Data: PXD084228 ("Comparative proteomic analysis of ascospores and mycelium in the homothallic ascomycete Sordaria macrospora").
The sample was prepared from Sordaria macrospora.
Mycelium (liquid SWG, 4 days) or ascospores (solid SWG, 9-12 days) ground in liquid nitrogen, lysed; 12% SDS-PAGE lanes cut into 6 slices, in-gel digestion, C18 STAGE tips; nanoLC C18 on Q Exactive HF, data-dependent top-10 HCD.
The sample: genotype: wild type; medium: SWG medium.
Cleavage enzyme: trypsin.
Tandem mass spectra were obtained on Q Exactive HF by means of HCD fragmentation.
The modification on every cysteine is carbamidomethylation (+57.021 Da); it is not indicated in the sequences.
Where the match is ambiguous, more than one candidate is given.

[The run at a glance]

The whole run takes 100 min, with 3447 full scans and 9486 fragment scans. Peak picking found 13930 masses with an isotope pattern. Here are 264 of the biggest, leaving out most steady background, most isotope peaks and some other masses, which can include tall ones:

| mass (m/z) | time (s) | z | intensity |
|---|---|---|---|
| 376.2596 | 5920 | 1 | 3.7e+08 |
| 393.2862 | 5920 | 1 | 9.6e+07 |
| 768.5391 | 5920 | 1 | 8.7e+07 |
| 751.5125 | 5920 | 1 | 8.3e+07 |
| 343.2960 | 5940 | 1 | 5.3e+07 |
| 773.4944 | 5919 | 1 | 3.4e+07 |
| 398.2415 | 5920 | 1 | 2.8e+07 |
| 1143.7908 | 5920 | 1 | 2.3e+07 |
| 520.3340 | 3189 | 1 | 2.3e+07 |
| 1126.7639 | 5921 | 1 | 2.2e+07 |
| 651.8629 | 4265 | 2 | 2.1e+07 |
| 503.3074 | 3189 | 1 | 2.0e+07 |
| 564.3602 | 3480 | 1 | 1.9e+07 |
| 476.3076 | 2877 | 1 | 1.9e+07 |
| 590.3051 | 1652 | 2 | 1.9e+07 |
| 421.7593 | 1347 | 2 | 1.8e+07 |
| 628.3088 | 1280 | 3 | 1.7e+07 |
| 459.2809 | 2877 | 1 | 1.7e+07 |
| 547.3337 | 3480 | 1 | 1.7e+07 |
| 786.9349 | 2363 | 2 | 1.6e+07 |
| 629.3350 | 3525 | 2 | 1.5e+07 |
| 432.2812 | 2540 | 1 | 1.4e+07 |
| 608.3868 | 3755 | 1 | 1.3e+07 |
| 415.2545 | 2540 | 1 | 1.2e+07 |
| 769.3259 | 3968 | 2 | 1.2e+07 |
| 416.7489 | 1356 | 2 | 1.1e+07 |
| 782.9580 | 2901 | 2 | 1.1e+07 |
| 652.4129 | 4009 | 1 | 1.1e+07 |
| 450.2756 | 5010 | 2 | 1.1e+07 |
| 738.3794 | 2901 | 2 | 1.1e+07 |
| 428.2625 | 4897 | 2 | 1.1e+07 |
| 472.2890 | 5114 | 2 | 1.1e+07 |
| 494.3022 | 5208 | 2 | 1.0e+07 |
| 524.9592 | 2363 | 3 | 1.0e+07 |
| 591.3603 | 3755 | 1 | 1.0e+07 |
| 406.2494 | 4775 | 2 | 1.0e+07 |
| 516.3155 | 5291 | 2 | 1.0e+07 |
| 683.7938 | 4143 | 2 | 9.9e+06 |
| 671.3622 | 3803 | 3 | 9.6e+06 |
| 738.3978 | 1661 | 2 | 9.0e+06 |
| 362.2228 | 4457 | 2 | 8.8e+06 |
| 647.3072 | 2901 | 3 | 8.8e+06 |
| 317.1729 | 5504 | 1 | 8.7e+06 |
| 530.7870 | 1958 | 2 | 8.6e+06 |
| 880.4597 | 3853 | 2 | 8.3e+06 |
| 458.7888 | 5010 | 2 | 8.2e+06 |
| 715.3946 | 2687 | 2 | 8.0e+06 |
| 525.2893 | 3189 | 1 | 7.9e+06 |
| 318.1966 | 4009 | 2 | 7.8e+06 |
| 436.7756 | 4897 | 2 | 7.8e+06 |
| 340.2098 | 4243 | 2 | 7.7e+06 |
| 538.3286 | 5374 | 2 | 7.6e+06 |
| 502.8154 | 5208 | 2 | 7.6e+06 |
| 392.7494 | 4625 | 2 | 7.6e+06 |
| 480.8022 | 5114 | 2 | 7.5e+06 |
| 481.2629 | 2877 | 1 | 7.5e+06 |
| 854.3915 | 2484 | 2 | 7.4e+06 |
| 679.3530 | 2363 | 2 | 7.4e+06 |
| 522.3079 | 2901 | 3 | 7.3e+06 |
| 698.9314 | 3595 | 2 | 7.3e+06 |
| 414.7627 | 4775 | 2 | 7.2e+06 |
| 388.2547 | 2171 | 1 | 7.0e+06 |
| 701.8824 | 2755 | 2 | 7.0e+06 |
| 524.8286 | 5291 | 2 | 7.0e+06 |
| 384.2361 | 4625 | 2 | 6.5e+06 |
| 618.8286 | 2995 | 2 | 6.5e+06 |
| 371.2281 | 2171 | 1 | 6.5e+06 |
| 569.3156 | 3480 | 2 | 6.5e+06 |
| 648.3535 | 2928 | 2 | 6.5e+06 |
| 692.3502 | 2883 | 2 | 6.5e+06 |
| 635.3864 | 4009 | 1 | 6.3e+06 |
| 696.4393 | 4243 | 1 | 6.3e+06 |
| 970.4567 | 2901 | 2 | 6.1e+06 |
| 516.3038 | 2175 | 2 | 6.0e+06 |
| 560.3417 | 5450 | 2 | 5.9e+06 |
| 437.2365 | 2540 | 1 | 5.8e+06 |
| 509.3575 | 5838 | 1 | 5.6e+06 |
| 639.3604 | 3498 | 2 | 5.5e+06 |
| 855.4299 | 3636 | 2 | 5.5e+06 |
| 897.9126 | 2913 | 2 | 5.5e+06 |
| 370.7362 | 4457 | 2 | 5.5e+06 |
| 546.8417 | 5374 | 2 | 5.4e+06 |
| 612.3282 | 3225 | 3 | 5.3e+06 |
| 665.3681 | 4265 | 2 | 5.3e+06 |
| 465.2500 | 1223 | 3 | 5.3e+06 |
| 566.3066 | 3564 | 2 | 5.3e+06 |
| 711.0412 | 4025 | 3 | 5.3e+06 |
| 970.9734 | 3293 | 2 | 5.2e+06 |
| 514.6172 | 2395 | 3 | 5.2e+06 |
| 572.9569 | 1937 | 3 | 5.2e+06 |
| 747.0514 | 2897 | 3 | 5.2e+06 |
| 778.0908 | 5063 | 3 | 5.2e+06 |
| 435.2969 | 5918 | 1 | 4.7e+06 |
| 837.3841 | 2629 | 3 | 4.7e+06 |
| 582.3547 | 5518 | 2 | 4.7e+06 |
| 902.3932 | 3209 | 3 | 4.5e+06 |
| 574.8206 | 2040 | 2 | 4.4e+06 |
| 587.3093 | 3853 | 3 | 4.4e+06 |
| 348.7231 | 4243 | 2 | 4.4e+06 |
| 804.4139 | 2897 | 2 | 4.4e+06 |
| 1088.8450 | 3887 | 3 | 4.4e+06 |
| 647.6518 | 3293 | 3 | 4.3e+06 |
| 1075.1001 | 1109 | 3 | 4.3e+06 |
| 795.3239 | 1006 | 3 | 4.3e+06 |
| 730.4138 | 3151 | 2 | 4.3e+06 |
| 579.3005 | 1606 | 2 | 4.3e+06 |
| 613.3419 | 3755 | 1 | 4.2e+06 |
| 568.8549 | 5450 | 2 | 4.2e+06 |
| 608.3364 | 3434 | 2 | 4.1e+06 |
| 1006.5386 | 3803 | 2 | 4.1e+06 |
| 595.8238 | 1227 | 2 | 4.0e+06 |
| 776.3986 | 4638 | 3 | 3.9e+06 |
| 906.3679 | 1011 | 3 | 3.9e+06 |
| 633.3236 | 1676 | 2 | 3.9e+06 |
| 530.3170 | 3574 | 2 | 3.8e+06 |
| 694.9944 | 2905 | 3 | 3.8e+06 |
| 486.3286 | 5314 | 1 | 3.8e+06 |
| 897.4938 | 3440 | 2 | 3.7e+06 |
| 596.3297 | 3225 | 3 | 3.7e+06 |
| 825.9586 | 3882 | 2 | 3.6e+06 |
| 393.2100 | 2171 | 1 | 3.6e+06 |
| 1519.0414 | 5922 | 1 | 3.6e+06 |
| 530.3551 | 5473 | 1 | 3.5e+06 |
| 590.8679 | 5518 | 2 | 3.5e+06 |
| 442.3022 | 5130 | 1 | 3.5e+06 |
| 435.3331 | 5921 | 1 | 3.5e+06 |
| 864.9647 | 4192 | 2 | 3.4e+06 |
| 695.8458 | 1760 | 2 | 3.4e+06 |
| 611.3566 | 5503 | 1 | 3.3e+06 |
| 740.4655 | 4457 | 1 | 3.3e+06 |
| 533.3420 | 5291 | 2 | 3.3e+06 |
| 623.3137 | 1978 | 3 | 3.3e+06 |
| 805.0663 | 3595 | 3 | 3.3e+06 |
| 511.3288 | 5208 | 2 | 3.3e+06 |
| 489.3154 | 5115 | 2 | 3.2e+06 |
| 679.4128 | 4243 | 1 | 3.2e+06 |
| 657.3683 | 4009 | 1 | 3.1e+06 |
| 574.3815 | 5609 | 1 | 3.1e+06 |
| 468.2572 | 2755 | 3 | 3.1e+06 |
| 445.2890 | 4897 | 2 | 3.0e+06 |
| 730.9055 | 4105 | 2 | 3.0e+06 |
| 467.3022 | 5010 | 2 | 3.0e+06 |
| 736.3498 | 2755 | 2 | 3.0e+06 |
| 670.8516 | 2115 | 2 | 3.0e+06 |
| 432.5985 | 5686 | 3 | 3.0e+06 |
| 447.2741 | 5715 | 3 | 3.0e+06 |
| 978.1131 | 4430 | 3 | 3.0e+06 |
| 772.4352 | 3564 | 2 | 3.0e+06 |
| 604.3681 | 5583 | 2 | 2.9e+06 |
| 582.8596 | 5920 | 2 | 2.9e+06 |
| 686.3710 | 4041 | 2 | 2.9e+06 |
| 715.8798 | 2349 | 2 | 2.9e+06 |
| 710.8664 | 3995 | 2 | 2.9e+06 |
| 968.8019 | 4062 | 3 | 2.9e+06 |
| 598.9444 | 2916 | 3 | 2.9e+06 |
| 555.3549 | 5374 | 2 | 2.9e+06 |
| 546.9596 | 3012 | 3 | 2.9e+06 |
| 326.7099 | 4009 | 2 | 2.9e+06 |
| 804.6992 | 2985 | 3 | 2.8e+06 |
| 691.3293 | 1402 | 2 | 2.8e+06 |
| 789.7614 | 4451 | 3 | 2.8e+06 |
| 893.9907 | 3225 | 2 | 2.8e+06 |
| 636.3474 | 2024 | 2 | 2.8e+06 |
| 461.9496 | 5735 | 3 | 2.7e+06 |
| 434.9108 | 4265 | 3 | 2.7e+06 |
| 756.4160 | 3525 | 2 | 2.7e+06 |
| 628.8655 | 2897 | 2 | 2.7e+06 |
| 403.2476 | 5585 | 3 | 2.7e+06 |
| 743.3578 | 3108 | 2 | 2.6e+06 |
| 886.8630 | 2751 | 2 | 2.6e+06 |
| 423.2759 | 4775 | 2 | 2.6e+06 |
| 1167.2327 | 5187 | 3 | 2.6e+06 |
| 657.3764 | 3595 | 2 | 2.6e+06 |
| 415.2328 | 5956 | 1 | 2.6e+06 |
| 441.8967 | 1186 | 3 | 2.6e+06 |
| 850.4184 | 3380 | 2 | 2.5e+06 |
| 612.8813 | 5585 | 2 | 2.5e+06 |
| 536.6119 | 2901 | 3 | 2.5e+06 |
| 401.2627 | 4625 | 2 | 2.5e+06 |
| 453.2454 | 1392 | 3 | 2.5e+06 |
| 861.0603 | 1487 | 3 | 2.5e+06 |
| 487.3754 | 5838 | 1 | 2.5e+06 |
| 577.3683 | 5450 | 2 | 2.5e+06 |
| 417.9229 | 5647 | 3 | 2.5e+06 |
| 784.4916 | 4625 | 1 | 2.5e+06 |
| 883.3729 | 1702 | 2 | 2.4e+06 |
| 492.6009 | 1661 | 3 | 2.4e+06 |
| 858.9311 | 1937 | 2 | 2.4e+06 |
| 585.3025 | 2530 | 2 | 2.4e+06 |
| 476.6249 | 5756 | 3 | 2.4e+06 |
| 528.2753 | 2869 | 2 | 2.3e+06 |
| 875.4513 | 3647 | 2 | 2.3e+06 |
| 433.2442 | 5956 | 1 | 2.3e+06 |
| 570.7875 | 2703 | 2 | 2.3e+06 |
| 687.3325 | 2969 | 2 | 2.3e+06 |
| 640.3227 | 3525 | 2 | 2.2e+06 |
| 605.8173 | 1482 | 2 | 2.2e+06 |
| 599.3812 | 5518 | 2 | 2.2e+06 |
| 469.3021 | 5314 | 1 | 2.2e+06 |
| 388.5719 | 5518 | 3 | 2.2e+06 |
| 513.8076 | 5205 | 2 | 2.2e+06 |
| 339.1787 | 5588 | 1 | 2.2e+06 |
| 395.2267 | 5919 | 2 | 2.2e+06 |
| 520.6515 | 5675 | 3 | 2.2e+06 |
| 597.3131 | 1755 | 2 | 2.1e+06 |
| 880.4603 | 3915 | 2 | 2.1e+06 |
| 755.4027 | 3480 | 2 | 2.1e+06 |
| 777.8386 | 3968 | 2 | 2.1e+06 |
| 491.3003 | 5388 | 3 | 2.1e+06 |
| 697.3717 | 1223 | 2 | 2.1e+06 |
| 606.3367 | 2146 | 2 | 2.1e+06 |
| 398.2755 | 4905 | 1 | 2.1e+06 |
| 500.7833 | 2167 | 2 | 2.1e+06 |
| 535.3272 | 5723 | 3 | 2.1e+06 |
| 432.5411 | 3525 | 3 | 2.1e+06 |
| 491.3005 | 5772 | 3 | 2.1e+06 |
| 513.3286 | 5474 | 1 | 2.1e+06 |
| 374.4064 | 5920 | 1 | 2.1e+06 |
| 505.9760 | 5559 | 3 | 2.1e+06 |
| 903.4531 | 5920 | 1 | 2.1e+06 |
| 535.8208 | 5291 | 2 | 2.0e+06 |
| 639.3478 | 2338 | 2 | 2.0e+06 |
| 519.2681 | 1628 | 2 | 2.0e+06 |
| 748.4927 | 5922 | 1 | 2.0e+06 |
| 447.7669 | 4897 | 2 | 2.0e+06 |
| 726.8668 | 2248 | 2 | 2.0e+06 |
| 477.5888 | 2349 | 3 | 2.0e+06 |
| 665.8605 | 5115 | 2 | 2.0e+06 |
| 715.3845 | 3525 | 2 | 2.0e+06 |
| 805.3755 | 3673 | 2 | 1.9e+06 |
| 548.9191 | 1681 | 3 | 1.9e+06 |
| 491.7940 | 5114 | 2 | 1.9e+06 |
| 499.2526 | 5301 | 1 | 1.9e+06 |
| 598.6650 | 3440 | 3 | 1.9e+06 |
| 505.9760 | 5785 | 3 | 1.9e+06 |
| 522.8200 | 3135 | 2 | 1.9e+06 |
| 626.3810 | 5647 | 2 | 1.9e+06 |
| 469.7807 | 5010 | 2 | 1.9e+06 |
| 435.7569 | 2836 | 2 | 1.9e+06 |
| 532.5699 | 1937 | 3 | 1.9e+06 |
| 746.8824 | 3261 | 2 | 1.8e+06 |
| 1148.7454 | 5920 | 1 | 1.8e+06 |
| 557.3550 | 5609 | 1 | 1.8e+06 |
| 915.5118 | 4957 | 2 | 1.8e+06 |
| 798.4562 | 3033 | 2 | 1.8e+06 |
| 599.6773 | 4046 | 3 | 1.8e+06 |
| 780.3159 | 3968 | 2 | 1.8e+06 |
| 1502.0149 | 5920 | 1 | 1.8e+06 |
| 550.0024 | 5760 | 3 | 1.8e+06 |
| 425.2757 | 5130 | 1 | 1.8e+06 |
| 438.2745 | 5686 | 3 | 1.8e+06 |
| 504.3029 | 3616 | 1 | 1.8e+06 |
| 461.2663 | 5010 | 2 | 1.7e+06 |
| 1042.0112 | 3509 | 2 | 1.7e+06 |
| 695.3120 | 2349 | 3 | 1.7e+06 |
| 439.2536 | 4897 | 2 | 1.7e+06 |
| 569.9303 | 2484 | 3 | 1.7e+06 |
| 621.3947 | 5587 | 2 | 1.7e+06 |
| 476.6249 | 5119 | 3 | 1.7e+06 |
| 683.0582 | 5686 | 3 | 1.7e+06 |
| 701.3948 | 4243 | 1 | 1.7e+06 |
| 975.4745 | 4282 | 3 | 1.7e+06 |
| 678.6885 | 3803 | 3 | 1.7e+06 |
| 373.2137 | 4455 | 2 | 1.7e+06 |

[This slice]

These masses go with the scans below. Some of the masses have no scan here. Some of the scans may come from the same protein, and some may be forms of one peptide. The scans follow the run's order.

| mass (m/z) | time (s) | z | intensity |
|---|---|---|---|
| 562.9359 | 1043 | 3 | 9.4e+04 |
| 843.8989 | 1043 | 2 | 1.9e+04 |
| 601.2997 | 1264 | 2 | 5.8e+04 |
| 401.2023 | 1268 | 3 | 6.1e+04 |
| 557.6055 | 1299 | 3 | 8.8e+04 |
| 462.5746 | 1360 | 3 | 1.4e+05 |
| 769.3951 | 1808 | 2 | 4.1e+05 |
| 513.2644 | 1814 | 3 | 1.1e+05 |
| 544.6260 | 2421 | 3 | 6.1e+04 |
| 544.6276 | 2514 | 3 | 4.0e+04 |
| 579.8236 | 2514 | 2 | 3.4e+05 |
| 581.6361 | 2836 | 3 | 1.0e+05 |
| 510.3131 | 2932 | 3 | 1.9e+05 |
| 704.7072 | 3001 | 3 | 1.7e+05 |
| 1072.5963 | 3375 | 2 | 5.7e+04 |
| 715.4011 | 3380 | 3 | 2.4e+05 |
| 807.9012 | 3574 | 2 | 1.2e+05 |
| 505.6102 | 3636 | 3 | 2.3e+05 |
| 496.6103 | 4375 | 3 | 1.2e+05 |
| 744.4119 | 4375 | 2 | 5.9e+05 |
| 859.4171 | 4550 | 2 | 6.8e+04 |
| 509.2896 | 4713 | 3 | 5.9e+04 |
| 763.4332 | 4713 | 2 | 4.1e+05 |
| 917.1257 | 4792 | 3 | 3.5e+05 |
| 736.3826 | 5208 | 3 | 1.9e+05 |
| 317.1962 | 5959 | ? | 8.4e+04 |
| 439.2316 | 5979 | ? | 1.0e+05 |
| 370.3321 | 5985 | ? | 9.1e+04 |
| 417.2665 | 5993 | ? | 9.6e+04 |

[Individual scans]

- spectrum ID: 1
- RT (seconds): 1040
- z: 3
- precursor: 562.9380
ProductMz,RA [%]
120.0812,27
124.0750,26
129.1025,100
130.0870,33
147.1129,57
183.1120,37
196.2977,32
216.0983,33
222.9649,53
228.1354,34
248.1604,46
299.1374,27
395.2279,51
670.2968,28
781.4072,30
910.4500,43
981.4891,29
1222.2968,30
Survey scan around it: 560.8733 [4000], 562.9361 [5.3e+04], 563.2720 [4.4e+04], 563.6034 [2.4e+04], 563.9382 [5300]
Fragment ions: 147.11 -> y1, 248.16 -> y2, 395.23 -> y3, 781.41 -> y6, 910.45 -> y7, 981.49 -> y8, 228.14 -> b2, 129.10 -> y1-H2O, 130.09 -> y1-NH3, 216.10 -> internal-NT, 120.08 -> Imm-F
Best candidate: INTEM[Oxidation]TAEKEEFTK
Reliability: 0.99
Source protein: arginine--tRNA ligase (SMACR_08028, A0A8S8ZRE2)

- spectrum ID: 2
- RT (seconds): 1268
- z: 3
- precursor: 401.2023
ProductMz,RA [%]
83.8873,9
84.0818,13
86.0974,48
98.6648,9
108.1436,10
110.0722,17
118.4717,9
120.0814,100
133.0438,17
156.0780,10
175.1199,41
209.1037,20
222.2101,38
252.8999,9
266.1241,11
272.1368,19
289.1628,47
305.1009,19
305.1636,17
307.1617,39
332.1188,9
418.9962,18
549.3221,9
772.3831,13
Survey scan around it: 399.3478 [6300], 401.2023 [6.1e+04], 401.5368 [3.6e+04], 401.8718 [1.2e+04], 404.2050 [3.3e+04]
Fragment ions: 175.12 -> y1, 289.16 -> y2, 549.32 -> y4, 209.10 -> b2, 266.12 -> b3, 272.14 -> y2-NH3, 86.10 -> Imm-L/I, 110.07 -> Imm-H, 120.08 -> Imm-F, 133.04 -> Imm-C(cam)
Best candidate: AHGINCFINR
Reliability: 0.99
Source protein: CCT-beta (SMACR_03648, A0A8S9A137)

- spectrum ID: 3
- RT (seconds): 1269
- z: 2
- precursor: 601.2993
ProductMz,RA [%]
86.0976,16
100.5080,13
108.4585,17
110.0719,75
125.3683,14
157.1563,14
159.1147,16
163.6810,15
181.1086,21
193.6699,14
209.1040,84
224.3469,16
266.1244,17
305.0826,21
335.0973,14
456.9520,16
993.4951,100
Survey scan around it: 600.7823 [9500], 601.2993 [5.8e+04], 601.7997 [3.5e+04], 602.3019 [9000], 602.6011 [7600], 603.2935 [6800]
Fragment ions: 993.50 -> y8, 209.10 -> b2, 266.12 -> b3, 181.11 -> a2, 86.10 -> Imm-L/I, 110.07 -> Imm-H
Best candidate: AHGINCFINR
Reliability: 0.60
Source protein: CCT-beta (SMACR_03648, A0A8S9A137), if the peptide is right

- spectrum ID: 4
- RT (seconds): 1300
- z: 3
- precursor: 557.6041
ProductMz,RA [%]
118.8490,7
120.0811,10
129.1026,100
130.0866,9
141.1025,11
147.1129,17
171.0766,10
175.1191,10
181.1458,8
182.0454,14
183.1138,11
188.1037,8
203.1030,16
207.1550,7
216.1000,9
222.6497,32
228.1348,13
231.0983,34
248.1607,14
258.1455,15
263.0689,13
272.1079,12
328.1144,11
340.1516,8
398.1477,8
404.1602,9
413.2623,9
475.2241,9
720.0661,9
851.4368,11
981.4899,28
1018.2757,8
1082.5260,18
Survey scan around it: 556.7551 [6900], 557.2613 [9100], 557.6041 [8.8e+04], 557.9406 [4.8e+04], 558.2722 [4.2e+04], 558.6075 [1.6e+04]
Relative to scan 1, the neutral mass is about 16.00 Da lighter. Shared peaks include scan 1's b2, y1, y2 and y8.
Fragment ions: 147.11 -> y1, 248.16 -> y2, 981.49 -> y8, 228.13 -> b2, 129.10 -> y1-H2O, 130.09 -> y1-NH3, 120.08 -> Imm-F
Best candidate: INTEMTAEKEEFTK
Reliability: 0.90
Source protein: arginine--tRNA ligase (SMACR_08028, A0A8S8ZRE2)

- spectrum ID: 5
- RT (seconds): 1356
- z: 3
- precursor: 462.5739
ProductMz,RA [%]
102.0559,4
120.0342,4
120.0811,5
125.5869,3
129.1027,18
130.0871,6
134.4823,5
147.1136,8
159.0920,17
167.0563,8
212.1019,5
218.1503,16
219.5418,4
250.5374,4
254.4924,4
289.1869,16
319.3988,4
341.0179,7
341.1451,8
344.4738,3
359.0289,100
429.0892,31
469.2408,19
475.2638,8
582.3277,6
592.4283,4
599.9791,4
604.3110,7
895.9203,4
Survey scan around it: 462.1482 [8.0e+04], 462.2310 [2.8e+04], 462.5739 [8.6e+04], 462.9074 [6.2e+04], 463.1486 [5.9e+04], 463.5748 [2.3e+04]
Fragment ions: 147.11 -> y1, 218.15 -> y2, 289.19 -> y3, 475.26 -> y4, 604.31 -> y5, 469.24 -> b4, 582.33 -> b5, 129.10 -> y1-H2O, 130.09 -> y1-NH3, 341.15 -> internal-PNE, 102.06 -> Imm-E, 159.09 -> Imm-W
Best candidate: KPNELAEEWAAK
Reliability: 0.99
Source protein: arginine--tRNA ligase (SMACR_08028, A0A8S8ZRE2)

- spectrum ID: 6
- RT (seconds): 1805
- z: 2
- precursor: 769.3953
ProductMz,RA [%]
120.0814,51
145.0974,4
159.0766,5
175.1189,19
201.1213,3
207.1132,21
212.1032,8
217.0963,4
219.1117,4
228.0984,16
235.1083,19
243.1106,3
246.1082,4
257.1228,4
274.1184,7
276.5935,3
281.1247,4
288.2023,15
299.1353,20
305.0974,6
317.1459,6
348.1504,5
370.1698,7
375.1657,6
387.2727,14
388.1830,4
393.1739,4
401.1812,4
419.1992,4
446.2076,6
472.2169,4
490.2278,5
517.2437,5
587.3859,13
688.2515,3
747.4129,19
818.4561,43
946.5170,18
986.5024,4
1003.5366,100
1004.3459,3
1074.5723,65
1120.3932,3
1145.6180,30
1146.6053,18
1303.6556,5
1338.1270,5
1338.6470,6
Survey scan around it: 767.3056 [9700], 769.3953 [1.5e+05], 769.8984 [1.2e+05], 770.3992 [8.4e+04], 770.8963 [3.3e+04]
Fragment ions: 175.12 -> y1, 288.20 -> y2, 387.27 -> y3, 587.39 -> y5, 747.41 -> y6, 818.46 -> y7, 946.52 -> y8, 1003.54 -> y9, 1074.57 -> y10, 1145.62 -> y11, 235.11 -> b2, 393.17 -> b4, 986.50 -> y9-NH3, 217.10 -> b2-H2O, 274.12 -> b3-H2O, 375.17 -> b4-H2O, 446.21 -> b5-H2O, 517.24 -> b6-H2O, 207.11 -> a2, 159.08 -> internal-GT, 201.12 -> internal-TV, 228.10 -> internal-SGT-H2O, 246.11 -> internal-SGT, 257.12 -> internal-AGQ, 317.15 -> internal-SGTA, 120.08 -> Imm-F
Best candidate: FSGTAAGQACTVVLR
Reliability: 0.99
Source protein: CCT-beta (SMACR_03648, A0A8S9A137)

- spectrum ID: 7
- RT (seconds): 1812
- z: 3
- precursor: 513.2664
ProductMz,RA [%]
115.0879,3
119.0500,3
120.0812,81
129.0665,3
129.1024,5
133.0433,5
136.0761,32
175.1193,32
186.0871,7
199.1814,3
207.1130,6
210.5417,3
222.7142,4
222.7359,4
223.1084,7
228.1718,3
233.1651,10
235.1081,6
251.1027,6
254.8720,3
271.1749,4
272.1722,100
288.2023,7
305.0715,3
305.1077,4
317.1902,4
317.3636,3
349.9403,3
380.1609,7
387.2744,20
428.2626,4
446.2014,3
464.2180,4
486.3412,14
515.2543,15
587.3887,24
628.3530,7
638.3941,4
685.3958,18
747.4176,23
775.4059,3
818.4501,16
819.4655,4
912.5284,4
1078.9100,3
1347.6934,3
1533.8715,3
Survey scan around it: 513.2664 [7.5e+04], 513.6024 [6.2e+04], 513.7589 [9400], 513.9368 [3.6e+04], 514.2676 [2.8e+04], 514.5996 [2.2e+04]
Same neutral mass as scan 6, in a different charge state and at about the same time. Recurring here: that scan's b2, y1, y2, y3, y5, y6 and y7.
Fragment ions: 175.12 -> y1, 288.20 -> y2, 387.27 -> y3, 486.34 -> y4, 587.39 -> y5, 747.42 -> y6, 818.45 -> y7, 235.11 -> b2, 464.22 -> b5, 271.17 -> y2-NH3, 446.20 -> b5-H2O, 207.11 -> a2, 129.07 -> internal-AG, 186.09 -> internal-GQ, 120.08 -> Imm-F, 133.04 -> Imm-C(cam)
Best candidate: FSGTAAGQACTVVLR
Reliability: 0.99
Source protein: CCT-beta (SMACR_03648, A0A8S9A137)

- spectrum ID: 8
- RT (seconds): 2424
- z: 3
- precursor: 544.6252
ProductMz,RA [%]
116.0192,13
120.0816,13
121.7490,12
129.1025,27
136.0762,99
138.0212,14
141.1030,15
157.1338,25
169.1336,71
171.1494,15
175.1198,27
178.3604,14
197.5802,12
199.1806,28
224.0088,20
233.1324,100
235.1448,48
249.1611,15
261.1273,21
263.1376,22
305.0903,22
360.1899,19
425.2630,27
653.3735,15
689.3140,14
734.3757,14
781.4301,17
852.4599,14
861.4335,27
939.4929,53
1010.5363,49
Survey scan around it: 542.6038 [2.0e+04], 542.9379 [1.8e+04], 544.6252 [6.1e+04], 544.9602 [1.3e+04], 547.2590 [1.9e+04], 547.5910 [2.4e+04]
Fragment ions: 175.12 -> y1, 425.26 -> y3, 653.37 -> y5, 781.43 -> y6, 852.46 -> y7, 939.49 -> y8, 1010.54 -> y9, 261.13 -> b2, 360.19 -> b3-CH4SO, 233.13 -> a2, 235.14 -> internal-YV-CO, 263.14 -> internal-YV, 136.08 -> Imm-Y
Best candidate: M[Oxidation]IYVVASAQDLHLR
Reliability: 0.99
Source protein: arginine--tRNA ligase (SMACR_08028, A0A8S8ZRE2)

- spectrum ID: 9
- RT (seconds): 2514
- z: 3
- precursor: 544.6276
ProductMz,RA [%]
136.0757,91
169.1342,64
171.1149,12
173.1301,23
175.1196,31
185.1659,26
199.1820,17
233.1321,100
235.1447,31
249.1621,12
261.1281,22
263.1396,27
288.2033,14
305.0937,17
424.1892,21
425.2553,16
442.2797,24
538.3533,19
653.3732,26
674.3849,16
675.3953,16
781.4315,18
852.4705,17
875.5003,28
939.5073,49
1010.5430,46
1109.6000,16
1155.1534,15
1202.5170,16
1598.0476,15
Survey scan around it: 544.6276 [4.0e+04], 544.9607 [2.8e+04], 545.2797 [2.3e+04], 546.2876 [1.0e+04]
The same precursor as scan 8, but 2 min later. The peaks in common include scan 8's b2, y1, y3, y5, y6, y7, y8 and y9.
Fragment ions: 175.12 -> y1, 288.20 -> y2, 425.26 -> y3, 538.35 -> y4, 653.37 -> y5, 781.43 -> y6, 852.47 -> y7, 939.51 -> y8, 1010.54 -> y9, 1109.60 -> y10, 261.13 -> b2, 424.19 -> b3, 233.13 -> a2, 171.11 -> internal-VA, 235.14 -> internal-YV-CO, 263.14 -> internal-YV, 136.08 -> Imm-Y
Best candidate: M[Oxidation]IYVVASAQDLHLR
Reliability: 0.99
Source protein: arginine--tRNA ligase (SMACR_08028, A0A8S8ZRE2)

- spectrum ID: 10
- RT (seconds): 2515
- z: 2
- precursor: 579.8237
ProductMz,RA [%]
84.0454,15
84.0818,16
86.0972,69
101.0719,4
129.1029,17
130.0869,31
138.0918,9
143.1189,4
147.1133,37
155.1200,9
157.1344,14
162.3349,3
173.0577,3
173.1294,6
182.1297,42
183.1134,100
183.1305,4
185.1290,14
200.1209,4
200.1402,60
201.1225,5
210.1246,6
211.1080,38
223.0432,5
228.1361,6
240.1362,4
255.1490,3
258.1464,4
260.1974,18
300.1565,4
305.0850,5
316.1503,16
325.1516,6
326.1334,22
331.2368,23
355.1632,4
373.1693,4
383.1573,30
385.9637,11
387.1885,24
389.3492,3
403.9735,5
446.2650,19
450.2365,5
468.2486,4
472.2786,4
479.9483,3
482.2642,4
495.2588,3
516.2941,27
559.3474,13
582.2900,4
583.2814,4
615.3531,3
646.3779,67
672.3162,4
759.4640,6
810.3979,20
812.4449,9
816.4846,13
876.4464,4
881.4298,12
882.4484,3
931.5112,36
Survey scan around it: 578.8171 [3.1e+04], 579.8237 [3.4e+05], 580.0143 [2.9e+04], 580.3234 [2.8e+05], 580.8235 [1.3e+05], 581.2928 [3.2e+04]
Fragment ions: 147.11 -> y1, 260.20 -> y2, 331.24 -> y3, 446.27 -> y4, 559.35 -> y5, 646.38 -> y6, 759.46 -> y7, 816.48 -> y8, 931.51 -> y9, 228.14 -> b2, 129.10 -> y1-H2O, 130.09 -> y1-NH3, 210.12 -> b2-H2O, 211.11 -> b2-NH3, 325.15 -> b3-H2O, 326.13 -> b3-NH3, 383.16 -> b4-NH3, 495.26 -> b5-H2O, 582.29 -> b6-H2O, 583.28 -> b6-NH3, 810.40 -> b8-H2O, 881.43 -> b9-H2O, 101.07 -> a1, 200.14 -> a2, 157.13 -> internal-AI-CO, 173.06 -> internal-DG, 173.13 -> internal-LS-CO, 183.11 -> internal-LS-H2O, 185.13 -> internal-AI, 201.12 -> internal-LS, 240.14 -> internal-GLS-H2O, 258.15 -> internal-GLS, 300.16 -> internal-LDA, 316.15 -> internal-SLD, 387.19 -> internal-SLDA, 84.05 -> Imm-Q-NH3, 84.08 -> Imm-K-NH3, 86.10 -> Imm-L/I
Best candidate: QVDGLSLDAIK
Reliability: 0.99
Source protein: arginine--tRNA ligase (SMACR_08028, A0A8S8ZRE2)

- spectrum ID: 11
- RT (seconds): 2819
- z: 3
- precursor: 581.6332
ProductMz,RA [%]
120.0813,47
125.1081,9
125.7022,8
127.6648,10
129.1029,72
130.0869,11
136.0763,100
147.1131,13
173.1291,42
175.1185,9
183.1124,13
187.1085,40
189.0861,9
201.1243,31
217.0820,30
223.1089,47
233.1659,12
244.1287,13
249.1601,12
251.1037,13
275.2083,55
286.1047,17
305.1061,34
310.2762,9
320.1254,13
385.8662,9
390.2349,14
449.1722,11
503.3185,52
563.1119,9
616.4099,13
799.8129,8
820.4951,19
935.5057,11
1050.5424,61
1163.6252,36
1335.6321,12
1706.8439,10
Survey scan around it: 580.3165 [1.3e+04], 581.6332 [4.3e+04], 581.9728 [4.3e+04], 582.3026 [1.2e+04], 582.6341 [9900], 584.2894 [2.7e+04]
Fragment ions: 147.11 -> y1, 275.21 -> y2, 390.23 -> y3, 503.32 -> y4, 616.41 -> y5, 820.50 -> y7, 935.51 -> y8, 1050.54 -> y9, 1163.63 -> y10, 201.12 -> b2, 129.10 -> y1-H2O, 130.09 -> y1-NH3, 187.11 -> y3-NH3^2+, 183.11 -> b2-H2O, 1335.63 -> b12-H2O, 173.13 -> a2, 189.09 -> internal-SE-CO, 217.08 -> internal-SE, 223.11 -> internal-SY-CO, 244.13 -> internal-DK, 251.10 -> internal-SY, 320.13 -> internal-DGF, 120.08 -> Imm-F, 136.08 -> Imm-Y
Best candidate: LSESYLDDGFILDKK
Reliability: 0.99
Source protein: CCT-beta (SMACR_03648, A0A8S9A137)

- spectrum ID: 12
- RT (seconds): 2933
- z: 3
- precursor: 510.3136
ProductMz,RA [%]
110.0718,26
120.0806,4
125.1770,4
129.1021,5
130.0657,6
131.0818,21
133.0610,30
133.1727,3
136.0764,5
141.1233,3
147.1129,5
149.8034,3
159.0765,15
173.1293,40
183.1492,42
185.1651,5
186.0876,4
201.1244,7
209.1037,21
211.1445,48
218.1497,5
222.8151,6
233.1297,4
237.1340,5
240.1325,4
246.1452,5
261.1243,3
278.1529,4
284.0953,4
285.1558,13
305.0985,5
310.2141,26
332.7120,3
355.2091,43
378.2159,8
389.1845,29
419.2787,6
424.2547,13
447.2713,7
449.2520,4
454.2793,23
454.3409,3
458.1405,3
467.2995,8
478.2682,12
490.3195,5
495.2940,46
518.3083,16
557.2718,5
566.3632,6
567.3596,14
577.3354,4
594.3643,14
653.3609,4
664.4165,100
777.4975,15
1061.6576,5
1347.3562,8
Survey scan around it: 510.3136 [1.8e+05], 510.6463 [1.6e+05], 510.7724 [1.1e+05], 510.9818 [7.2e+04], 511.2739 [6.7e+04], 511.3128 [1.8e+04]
Fragment ions: 147.11 -> y1, 218.15 -> y2, 355.21 -> y3, 454.28 -> y4, 567.36 -> y5, 664.42 -> y6, 332.71 -> y6^2+, 777.50 -> y7, 1061.66 -> y10, 159.08 -> b2, 653.36 -> b7, 129.10 -> y1-H2O, 201.12 -> y2-NH3, 131.08 -> a2, 285.16 -> internal-VNA, 310.21 -> internal-PLV, 424.25 -> internal-PLVN, 447.27 -> internal-PLVH, 495.29 -> internal-PLVNA, 518.31 -> internal-PLVHA, 594.36 -> internal-PLVNAV, 110.07 -> Imm-H
Best candidate: ASPLVNAVIPLVHAK
Reliability: 0.99
Source protein: arginine--tRNA ligase (SMACR_08028, A0A8S8ZRE2)

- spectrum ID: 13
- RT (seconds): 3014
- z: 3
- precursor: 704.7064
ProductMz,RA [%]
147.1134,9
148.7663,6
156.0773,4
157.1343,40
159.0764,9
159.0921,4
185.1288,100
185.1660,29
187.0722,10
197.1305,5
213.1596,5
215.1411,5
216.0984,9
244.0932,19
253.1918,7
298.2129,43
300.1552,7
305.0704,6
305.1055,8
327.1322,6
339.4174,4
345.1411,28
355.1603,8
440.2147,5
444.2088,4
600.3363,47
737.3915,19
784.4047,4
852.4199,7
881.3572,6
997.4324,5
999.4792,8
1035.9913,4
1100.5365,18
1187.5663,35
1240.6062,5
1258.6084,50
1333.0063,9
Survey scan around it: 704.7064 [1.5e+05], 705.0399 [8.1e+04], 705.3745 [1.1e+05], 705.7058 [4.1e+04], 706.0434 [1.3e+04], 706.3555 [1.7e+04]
Fragment ions: 147.11 -> y1, 600.34 -> y5, 737.39 -> y6, 852.42 -> y7, 999.48 -> y8, 1100.54 -> y9, 1187.57 -> y10, 1258.61 -> y11, 185.13 -> b2, 298.21 -> b3, 1240.61 -> y11-H2O, 157.13 -> a2, 159.08 -> internal-TG, 185.17 -> internal-LV-CO, 187.07 -> internal-GE, 213.16 -> internal-LV, 216.10 -> internal-TGG, 244.09 -> internal-GGE, 300.16 -> internal-GEI, 345.14 -> internal-TGGE, 355.16 -> internal-PEQ
Best candidate: LALVTGGEIASTFDHPEQVK
Reliability: 0.99
Source protein: CCT-beta (SMACR_03648, A0A8S9A137)

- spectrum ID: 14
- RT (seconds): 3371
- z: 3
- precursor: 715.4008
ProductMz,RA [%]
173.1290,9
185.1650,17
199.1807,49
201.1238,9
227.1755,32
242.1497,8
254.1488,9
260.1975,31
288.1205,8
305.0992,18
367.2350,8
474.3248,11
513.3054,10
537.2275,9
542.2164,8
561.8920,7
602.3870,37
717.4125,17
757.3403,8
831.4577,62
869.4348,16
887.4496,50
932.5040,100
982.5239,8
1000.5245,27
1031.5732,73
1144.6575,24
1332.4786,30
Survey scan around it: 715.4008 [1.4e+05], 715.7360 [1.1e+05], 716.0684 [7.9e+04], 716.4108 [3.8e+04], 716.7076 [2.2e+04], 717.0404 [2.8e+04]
Fragment ions: 260.20 -> y2, 474.32 -> y4, 602.39 -> y6, 717.41 -> y7, 831.46 -> y8, 932.50 -> y9, 1031.57 -> y10, 1144.66 -> y11, 227.18 -> b2, 513.31 -> b5, 887.45 -> b9, 1000.52 -> b10, 869.43 -> b9-H2O, 982.52 -> b10-H2O, 199.18 -> a2, 173.13 -> internal-VT-CO, 201.12 -> internal-VT, 242.15 -> internal-LQ, 288.12 -> internal-TGE
Best candidate: ILQSASTGEILVTNDGATILK
Reliability: 0.99
Source protein: CCT-beta (SMACR_03648, A0A8S9A137)

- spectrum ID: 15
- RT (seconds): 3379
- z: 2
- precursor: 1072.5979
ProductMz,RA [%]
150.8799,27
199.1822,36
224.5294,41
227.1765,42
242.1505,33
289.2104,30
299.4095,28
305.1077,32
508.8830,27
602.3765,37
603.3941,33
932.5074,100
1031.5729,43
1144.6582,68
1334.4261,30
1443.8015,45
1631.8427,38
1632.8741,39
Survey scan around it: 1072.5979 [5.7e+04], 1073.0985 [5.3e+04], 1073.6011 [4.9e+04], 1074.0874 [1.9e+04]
The same neutral mass as scan 14, in a different charge state and at about the same time. The peaks in common include that scan's b2, y6, y9, y10 and y11.
Fragment ions: 602.38 -> y6, 932.51 -> y9, 1031.57 -> y10, 1144.66 -> y11, 1443.80 -> y14, 227.18 -> b2, 199.18 -> a2, 242.15 -> internal-LQ
Best candidate: ILQSASTGEILVTNDGATILK
Reliability: 0.90
Source protein: CCT-beta (SMACR_03648, A0A8S9A137)

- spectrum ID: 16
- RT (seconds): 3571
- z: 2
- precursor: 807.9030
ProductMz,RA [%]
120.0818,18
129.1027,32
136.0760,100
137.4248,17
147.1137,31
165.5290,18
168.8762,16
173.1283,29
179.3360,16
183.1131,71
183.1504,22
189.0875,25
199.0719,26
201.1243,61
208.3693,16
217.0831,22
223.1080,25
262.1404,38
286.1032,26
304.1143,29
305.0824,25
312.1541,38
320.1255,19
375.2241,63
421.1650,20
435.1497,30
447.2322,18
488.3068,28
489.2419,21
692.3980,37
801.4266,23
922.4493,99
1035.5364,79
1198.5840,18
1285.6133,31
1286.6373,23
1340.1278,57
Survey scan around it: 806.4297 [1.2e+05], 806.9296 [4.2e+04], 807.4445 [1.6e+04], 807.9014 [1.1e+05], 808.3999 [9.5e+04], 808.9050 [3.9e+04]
Compared with scan 11, the neutral mass is about 128.09 Da lighter. Shared peaks include that scan's b2 and y1. Shifted by that mass: that scan's y4 to 375.22 (y3 here), y7 to 692.40 (y6 here), y9 to 922.45 (y8 here), y10 to 1035.54 (y9 here).
Fragment ions: 147.11 -> y1, 262.14 -> y2, 375.22 -> y3, 488.31 -> y4, 692.40 -> y6, 922.45 -> y8, 1035.54 -> y9, 1198.58 -> y10, 1285.61 -> y11, 201.12 -> b2, 129.10 -> y1-H2O, 183.11 -> b2-H2O, 312.15 -> b3-H2O, 173.13 -> a2, 189.09 -> internal-SE-CO, 199.07 -> internal-SE-H2O, 217.08 -> internal-SE, 286.10 -> internal-SES-H2O, 304.11 -> internal-SES, 320.13 -> internal-DGF, 435.15 -> internal-DDGF, 120.08 -> Imm-F, 136.08 -> Imm-Y
Best candidate: LSESYLDDGFILDK
Reliability: 0.99
Source protein: CCT-beta (SMACR_03648, A0A8S9A137)

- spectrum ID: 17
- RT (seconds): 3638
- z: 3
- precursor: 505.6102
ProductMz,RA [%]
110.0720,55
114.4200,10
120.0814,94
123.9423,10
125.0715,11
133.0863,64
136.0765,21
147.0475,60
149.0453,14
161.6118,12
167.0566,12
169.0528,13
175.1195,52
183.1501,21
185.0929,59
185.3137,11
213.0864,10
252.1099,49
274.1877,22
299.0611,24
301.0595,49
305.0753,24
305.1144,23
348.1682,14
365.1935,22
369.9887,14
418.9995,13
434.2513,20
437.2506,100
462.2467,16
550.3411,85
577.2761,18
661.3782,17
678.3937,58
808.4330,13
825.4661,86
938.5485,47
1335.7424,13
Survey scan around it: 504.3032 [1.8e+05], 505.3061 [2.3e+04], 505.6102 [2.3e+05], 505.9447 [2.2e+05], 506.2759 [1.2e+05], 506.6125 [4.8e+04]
Fragment ions: 175.12 -> y1, 274.19 -> y2, 437.25 -> y3, 550.34 -> y4, 678.39 -> y5, 825.47 -> y6, 938.55 -> y7, 213.09 -> b2, 577.28 -> b5, 661.38 -> y5-NH3, 808.43 -> y6-NH3, 185.09 -> a2, 252.11 -> internal-NH, 365.19 -> internal-INH, 462.25 -> internal-PINH, 110.07 -> Imm-H, 120.08 -> Imm-F, 136.08 -> Imm-Y
Best candidate: DPINHLFQLYVR
Reliability: 0.99
Source protein: arginine--tRNA ligase (SMACR_08028, A0A8S8ZRE2)

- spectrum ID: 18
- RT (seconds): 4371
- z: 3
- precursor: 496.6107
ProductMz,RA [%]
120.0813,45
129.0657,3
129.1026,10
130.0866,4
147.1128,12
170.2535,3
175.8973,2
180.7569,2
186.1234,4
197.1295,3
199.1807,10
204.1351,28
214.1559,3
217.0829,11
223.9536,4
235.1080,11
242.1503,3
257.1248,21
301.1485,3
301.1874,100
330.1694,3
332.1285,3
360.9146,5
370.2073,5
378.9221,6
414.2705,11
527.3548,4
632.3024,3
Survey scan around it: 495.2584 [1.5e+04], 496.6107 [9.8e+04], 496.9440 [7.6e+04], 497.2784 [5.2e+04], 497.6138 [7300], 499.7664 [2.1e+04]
Fragment ions: 147.11 -> y1, 204.14 -> y2, 301.19 -> y3, 414.27 -> y4, 527.35 -> y5, 129.07 -> b2, 257.12 -> b3, 370.21 -> b4, 129.10 -> y1-H2O, 130.09 -> y1-NH3, 186.12 -> y2-H2O, 214.16 -> internal-QL-CO, 217.08 -> internal-SE, 235.11 -> internal-FS, 242.15 -> internal-QL, 120.08 -> Imm-F
Best candidate: GAQLIDFSELIPGK
Reliability: 0.99
Source protein: arginine--tRNA ligase (SMACR_08028, A0A8S8ZRE2)

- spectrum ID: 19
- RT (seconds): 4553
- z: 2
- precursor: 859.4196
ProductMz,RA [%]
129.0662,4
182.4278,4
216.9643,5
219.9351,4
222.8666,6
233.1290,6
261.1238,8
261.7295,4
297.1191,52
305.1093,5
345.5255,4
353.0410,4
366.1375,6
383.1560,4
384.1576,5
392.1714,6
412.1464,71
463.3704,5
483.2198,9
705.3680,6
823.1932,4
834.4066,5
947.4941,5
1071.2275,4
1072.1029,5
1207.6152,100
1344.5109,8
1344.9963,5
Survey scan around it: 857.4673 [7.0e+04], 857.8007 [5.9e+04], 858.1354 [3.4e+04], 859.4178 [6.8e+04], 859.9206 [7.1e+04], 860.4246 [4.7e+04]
Fragment ions: 392.17 -> y3, 705.37 -> y6, 834.41 -> y7, 947.49 -> y8, 1207.62 -> y10, 297.12 -> b3, 412.15 -> b4, 233.13 -> internal-PY-CO, 261.12 -> internal-PY
Best candidate: [Gln->pyro-Glu]-QGQDVPYLETVICGR
Reliability: 0.99
Source protein: Ran GTPase activating protein 1 (SMACR_02927, A0A8S8ZUX9)

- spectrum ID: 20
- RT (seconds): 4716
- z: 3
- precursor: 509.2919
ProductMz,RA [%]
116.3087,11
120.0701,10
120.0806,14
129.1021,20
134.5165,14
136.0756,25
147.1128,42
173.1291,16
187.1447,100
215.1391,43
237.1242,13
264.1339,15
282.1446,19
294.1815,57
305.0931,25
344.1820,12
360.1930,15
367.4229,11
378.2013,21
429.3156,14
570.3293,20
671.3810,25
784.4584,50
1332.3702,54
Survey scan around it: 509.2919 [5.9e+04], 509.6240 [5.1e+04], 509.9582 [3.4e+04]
Fragment ions: 147.11 -> y1, 294.18 -> y2, 570.33 -> y4, 671.38 -> y5, 784.46 -> y6, 215.14 -> b2, 344.18 -> b3, 129.10 -> y1-H2O, 187.14 -> a2, 360.19 -> internal-LTY-H2O, 378.20 -> internal-LTY, 120.08 -> Imm-F, 136.08 -> Imm-Y
Best candidate: TLEPTTVLTYLFK
Reliability: 0.99
Source protein: arginine--tRNA ligase (SMACR_08028, A0A8S8ZRE2)

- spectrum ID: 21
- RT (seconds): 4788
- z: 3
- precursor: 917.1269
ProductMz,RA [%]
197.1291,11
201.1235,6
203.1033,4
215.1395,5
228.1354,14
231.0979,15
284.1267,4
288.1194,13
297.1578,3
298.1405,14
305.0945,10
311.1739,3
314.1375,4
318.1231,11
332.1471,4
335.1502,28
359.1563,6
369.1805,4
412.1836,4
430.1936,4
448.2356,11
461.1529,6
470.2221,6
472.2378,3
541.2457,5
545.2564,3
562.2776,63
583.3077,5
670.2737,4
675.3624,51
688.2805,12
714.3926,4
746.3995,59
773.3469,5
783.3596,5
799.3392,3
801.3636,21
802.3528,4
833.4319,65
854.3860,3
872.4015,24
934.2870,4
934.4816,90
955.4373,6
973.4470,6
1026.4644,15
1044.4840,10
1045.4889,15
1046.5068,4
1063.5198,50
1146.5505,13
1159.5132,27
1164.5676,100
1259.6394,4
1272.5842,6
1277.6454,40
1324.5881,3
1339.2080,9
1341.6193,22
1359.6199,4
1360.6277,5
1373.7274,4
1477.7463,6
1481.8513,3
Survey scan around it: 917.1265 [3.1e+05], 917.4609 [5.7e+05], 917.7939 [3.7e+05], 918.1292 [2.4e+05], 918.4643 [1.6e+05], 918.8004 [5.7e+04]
Fragment ions: 335.15 -> y2, 448.24 -> y3, 562.28 -> y4, 675.36 -> y5, 746.40 -> y6, 833.43 -> y7, 934.48 -> y8, 1063.52 -> y9, 1164.57 -> y10, 1277.65 -> y11, 228.14 -> b3, 430.19 -> b5, 688.28 -> b7, 801.36 -> b8, 872.40 -> b9, 973.45 -> b10, 1044.48 -> b11, 1159.51 -> b12, 1272.58 -> b13, 1359.62 -> b14, 318.12 -> y2-NH3, 545.26 -> y4-NH3, 1046.51 -> y9-NH3, 1146.55 -> y10-H2O, 1259.64 -> y11-H2O, 297.16 -> b4-H2O, 412.18 -> b5-H2O, 670.27 -> b7-H2O, 783.36 -> b8-H2O, 854.39 -> b9-H2O, 955.44 -> b10-H2O, 1026.46 -> b11-H2O, 1341.62 -> b14-H2O, 197.13 -> internal-LT-H2O, 201.12 -> internal-LS, 203.10 -> internal-TE-CO, 215.14 -> internal-LT, 231.10 -> internal-TE, 288.12 -> internal-TAD, 314.14 -> internal-TET-H2O, 332.15 -> internal-TET, 359.16 -> internal-GVSD, 461.15 -> internal-SDEE, 1360.63 -> b14 13C
Best candidate: AGVSDEELATADLSLLTETSAINLCR
Reliability: 0.99
Source protein: arginine--tRNA ligase (SMACR_08028, A0A8S8ZRE2)

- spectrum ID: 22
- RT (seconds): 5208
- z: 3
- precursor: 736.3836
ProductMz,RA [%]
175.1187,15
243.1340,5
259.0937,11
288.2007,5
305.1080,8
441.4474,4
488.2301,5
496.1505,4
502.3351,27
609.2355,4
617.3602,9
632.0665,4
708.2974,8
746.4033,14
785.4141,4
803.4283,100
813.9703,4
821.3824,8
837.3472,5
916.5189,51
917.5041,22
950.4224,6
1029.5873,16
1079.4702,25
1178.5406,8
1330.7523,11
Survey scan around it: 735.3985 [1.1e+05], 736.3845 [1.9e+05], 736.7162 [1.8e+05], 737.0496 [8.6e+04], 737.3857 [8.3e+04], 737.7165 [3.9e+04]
Fragment ions: 175.12 -> y1, 288.20 -> y2, 502.34 -> y4, 617.36 -> y5, 746.40 -> y6, 803.43 -> y7, 916.52 -> y8, 1029.59 -> y9, 609.24 -> b5, 708.30 -> b6, 821.38 -> b7, 950.42 -> b8, 1079.47 -> b9, 1178.54 -> b10, 785.41 -> y7-H2O, 243.13 -> internal-IE, 259.09 -> internal-EE, 496.15 -> internal-GYCD
Best candidate: LGYCDVIEEVIIGEDTLIR
Reliability: 0.99
Source protein: CCT-beta (SMACR_03648, A0A8S9A137)

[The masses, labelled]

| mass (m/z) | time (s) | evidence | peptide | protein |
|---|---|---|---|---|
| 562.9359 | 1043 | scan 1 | INTEM[Oxidation]TAEKEEFTK | arginine--tRNA ligase (A0A8S8ZRE2) |
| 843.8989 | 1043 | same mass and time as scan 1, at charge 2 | INTEM[Oxidation]TAEKEEFTK | arginine--tRNA ligase (A0A8S8ZRE2) |
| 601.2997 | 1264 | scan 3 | AHGINCFINR (uncertain) | CCT-beta (A0A8S9A137), if the peptide is right |
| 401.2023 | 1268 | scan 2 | AHGINCFINR | CCT-beta (A0A8S9A137) |
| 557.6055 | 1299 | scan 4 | INTEMTAEKEEFTK | arginine--tRNA ligase (A0A8S8ZRE2) |
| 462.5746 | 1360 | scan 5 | KPNELAEEWAAK | arginine--tRNA ligase (A0A8S8ZRE2) |
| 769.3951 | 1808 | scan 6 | FSGTAAGQACTVVLR | CCT-beta (A0A8S9A137) |
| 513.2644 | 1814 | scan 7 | FSGTAAGQACTVVLR | CCT-beta (A0A8S9A137) |
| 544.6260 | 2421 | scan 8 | M[Oxidation]IYVVASAQDLHLR | arginine--tRNA ligase (A0A8S8ZRE2) |
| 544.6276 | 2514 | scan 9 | M[Oxidation]IYVVASAQDLHLR | arginine--tRNA ligase (A0A8S8ZRE2) |
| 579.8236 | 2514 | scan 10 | QVDGLSLDAIK | arginine--tRNA ligase (A0A8S8ZRE2) |
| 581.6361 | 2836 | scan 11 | LSESYLDDGFILDKK | CCT-beta (A0A8S9A137) |
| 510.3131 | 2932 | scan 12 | ASPLVNAVIPLVHAK | arginine--tRNA ligase (A0A8S8ZRE2) |
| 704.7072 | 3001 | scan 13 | LALVTGGEIASTFDHPEQVK | CCT-beta (A0A8S9A137) |
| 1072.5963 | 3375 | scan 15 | ILQSASTGEILVTNDGATILK | CCT-beta (A0A8S9A137) |
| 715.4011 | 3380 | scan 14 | ILQSASTGEILVTNDGATILK | CCT-beta (A0A8S9A137) |
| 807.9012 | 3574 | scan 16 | LSESYLDDGFILDK | CCT-beta (A0A8S9A137) |
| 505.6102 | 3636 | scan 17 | DPINHLFQLYVR | arginine--tRNA ligase (A0A8S8ZRE2) |
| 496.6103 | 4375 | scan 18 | GAQLIDFSELIPGK | arginine--tRNA ligase (A0A8S8ZRE2) |
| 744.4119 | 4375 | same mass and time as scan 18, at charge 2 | GAQLIDFSELIPGK | arginine--tRNA ligase (A0A8S8ZRE2) |
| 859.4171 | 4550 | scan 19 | [Gln->pyro-Glu]-QGQDVPYLETVICGR | Ran GTPase activating protein 1 (A0A8S8ZUX9) |
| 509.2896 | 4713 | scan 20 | TLEPTTVLTYLFK | arginine--tRNA ligase (A0A8S8ZRE2) |
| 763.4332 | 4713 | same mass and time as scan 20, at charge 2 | TLEPTTVLTYLFK | arginine--tRNA ligase (A0A8S8ZRE2) |
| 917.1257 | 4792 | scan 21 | AGVSDEELATADLSLLTETSAINLCR | arginine--tRNA ligase (A0A8S8ZRE2) |
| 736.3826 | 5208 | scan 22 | LGYCDVIEEVIIGEDTLIR | CCT-beta (A0A8S9A137) |
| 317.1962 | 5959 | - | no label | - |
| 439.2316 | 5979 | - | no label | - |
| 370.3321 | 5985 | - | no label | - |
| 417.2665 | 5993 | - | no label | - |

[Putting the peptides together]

- Scans 1, 4, 5, 8, 9, 10, 12, 17, 18, 20 and 21: 9 peptides of arginine--tRNA ligase (SMACR_08028, A0A8S8ZRE2). These scans cover residues 101-111, 174-185, 209-223, 318-343, 435-448, 487-500, 624-649 and 664-676 of its 727 residues.
- Scans 2, 6, 7, 11, 13, 14, 15, 16 and 22: 7 peptides of CCT-beta (SMACR_03648, A0A8S9A137). These scans cover residues 4-24, 161-175, 236-245 and 275-328 of its 485 residues. Scan 3 may belong here too.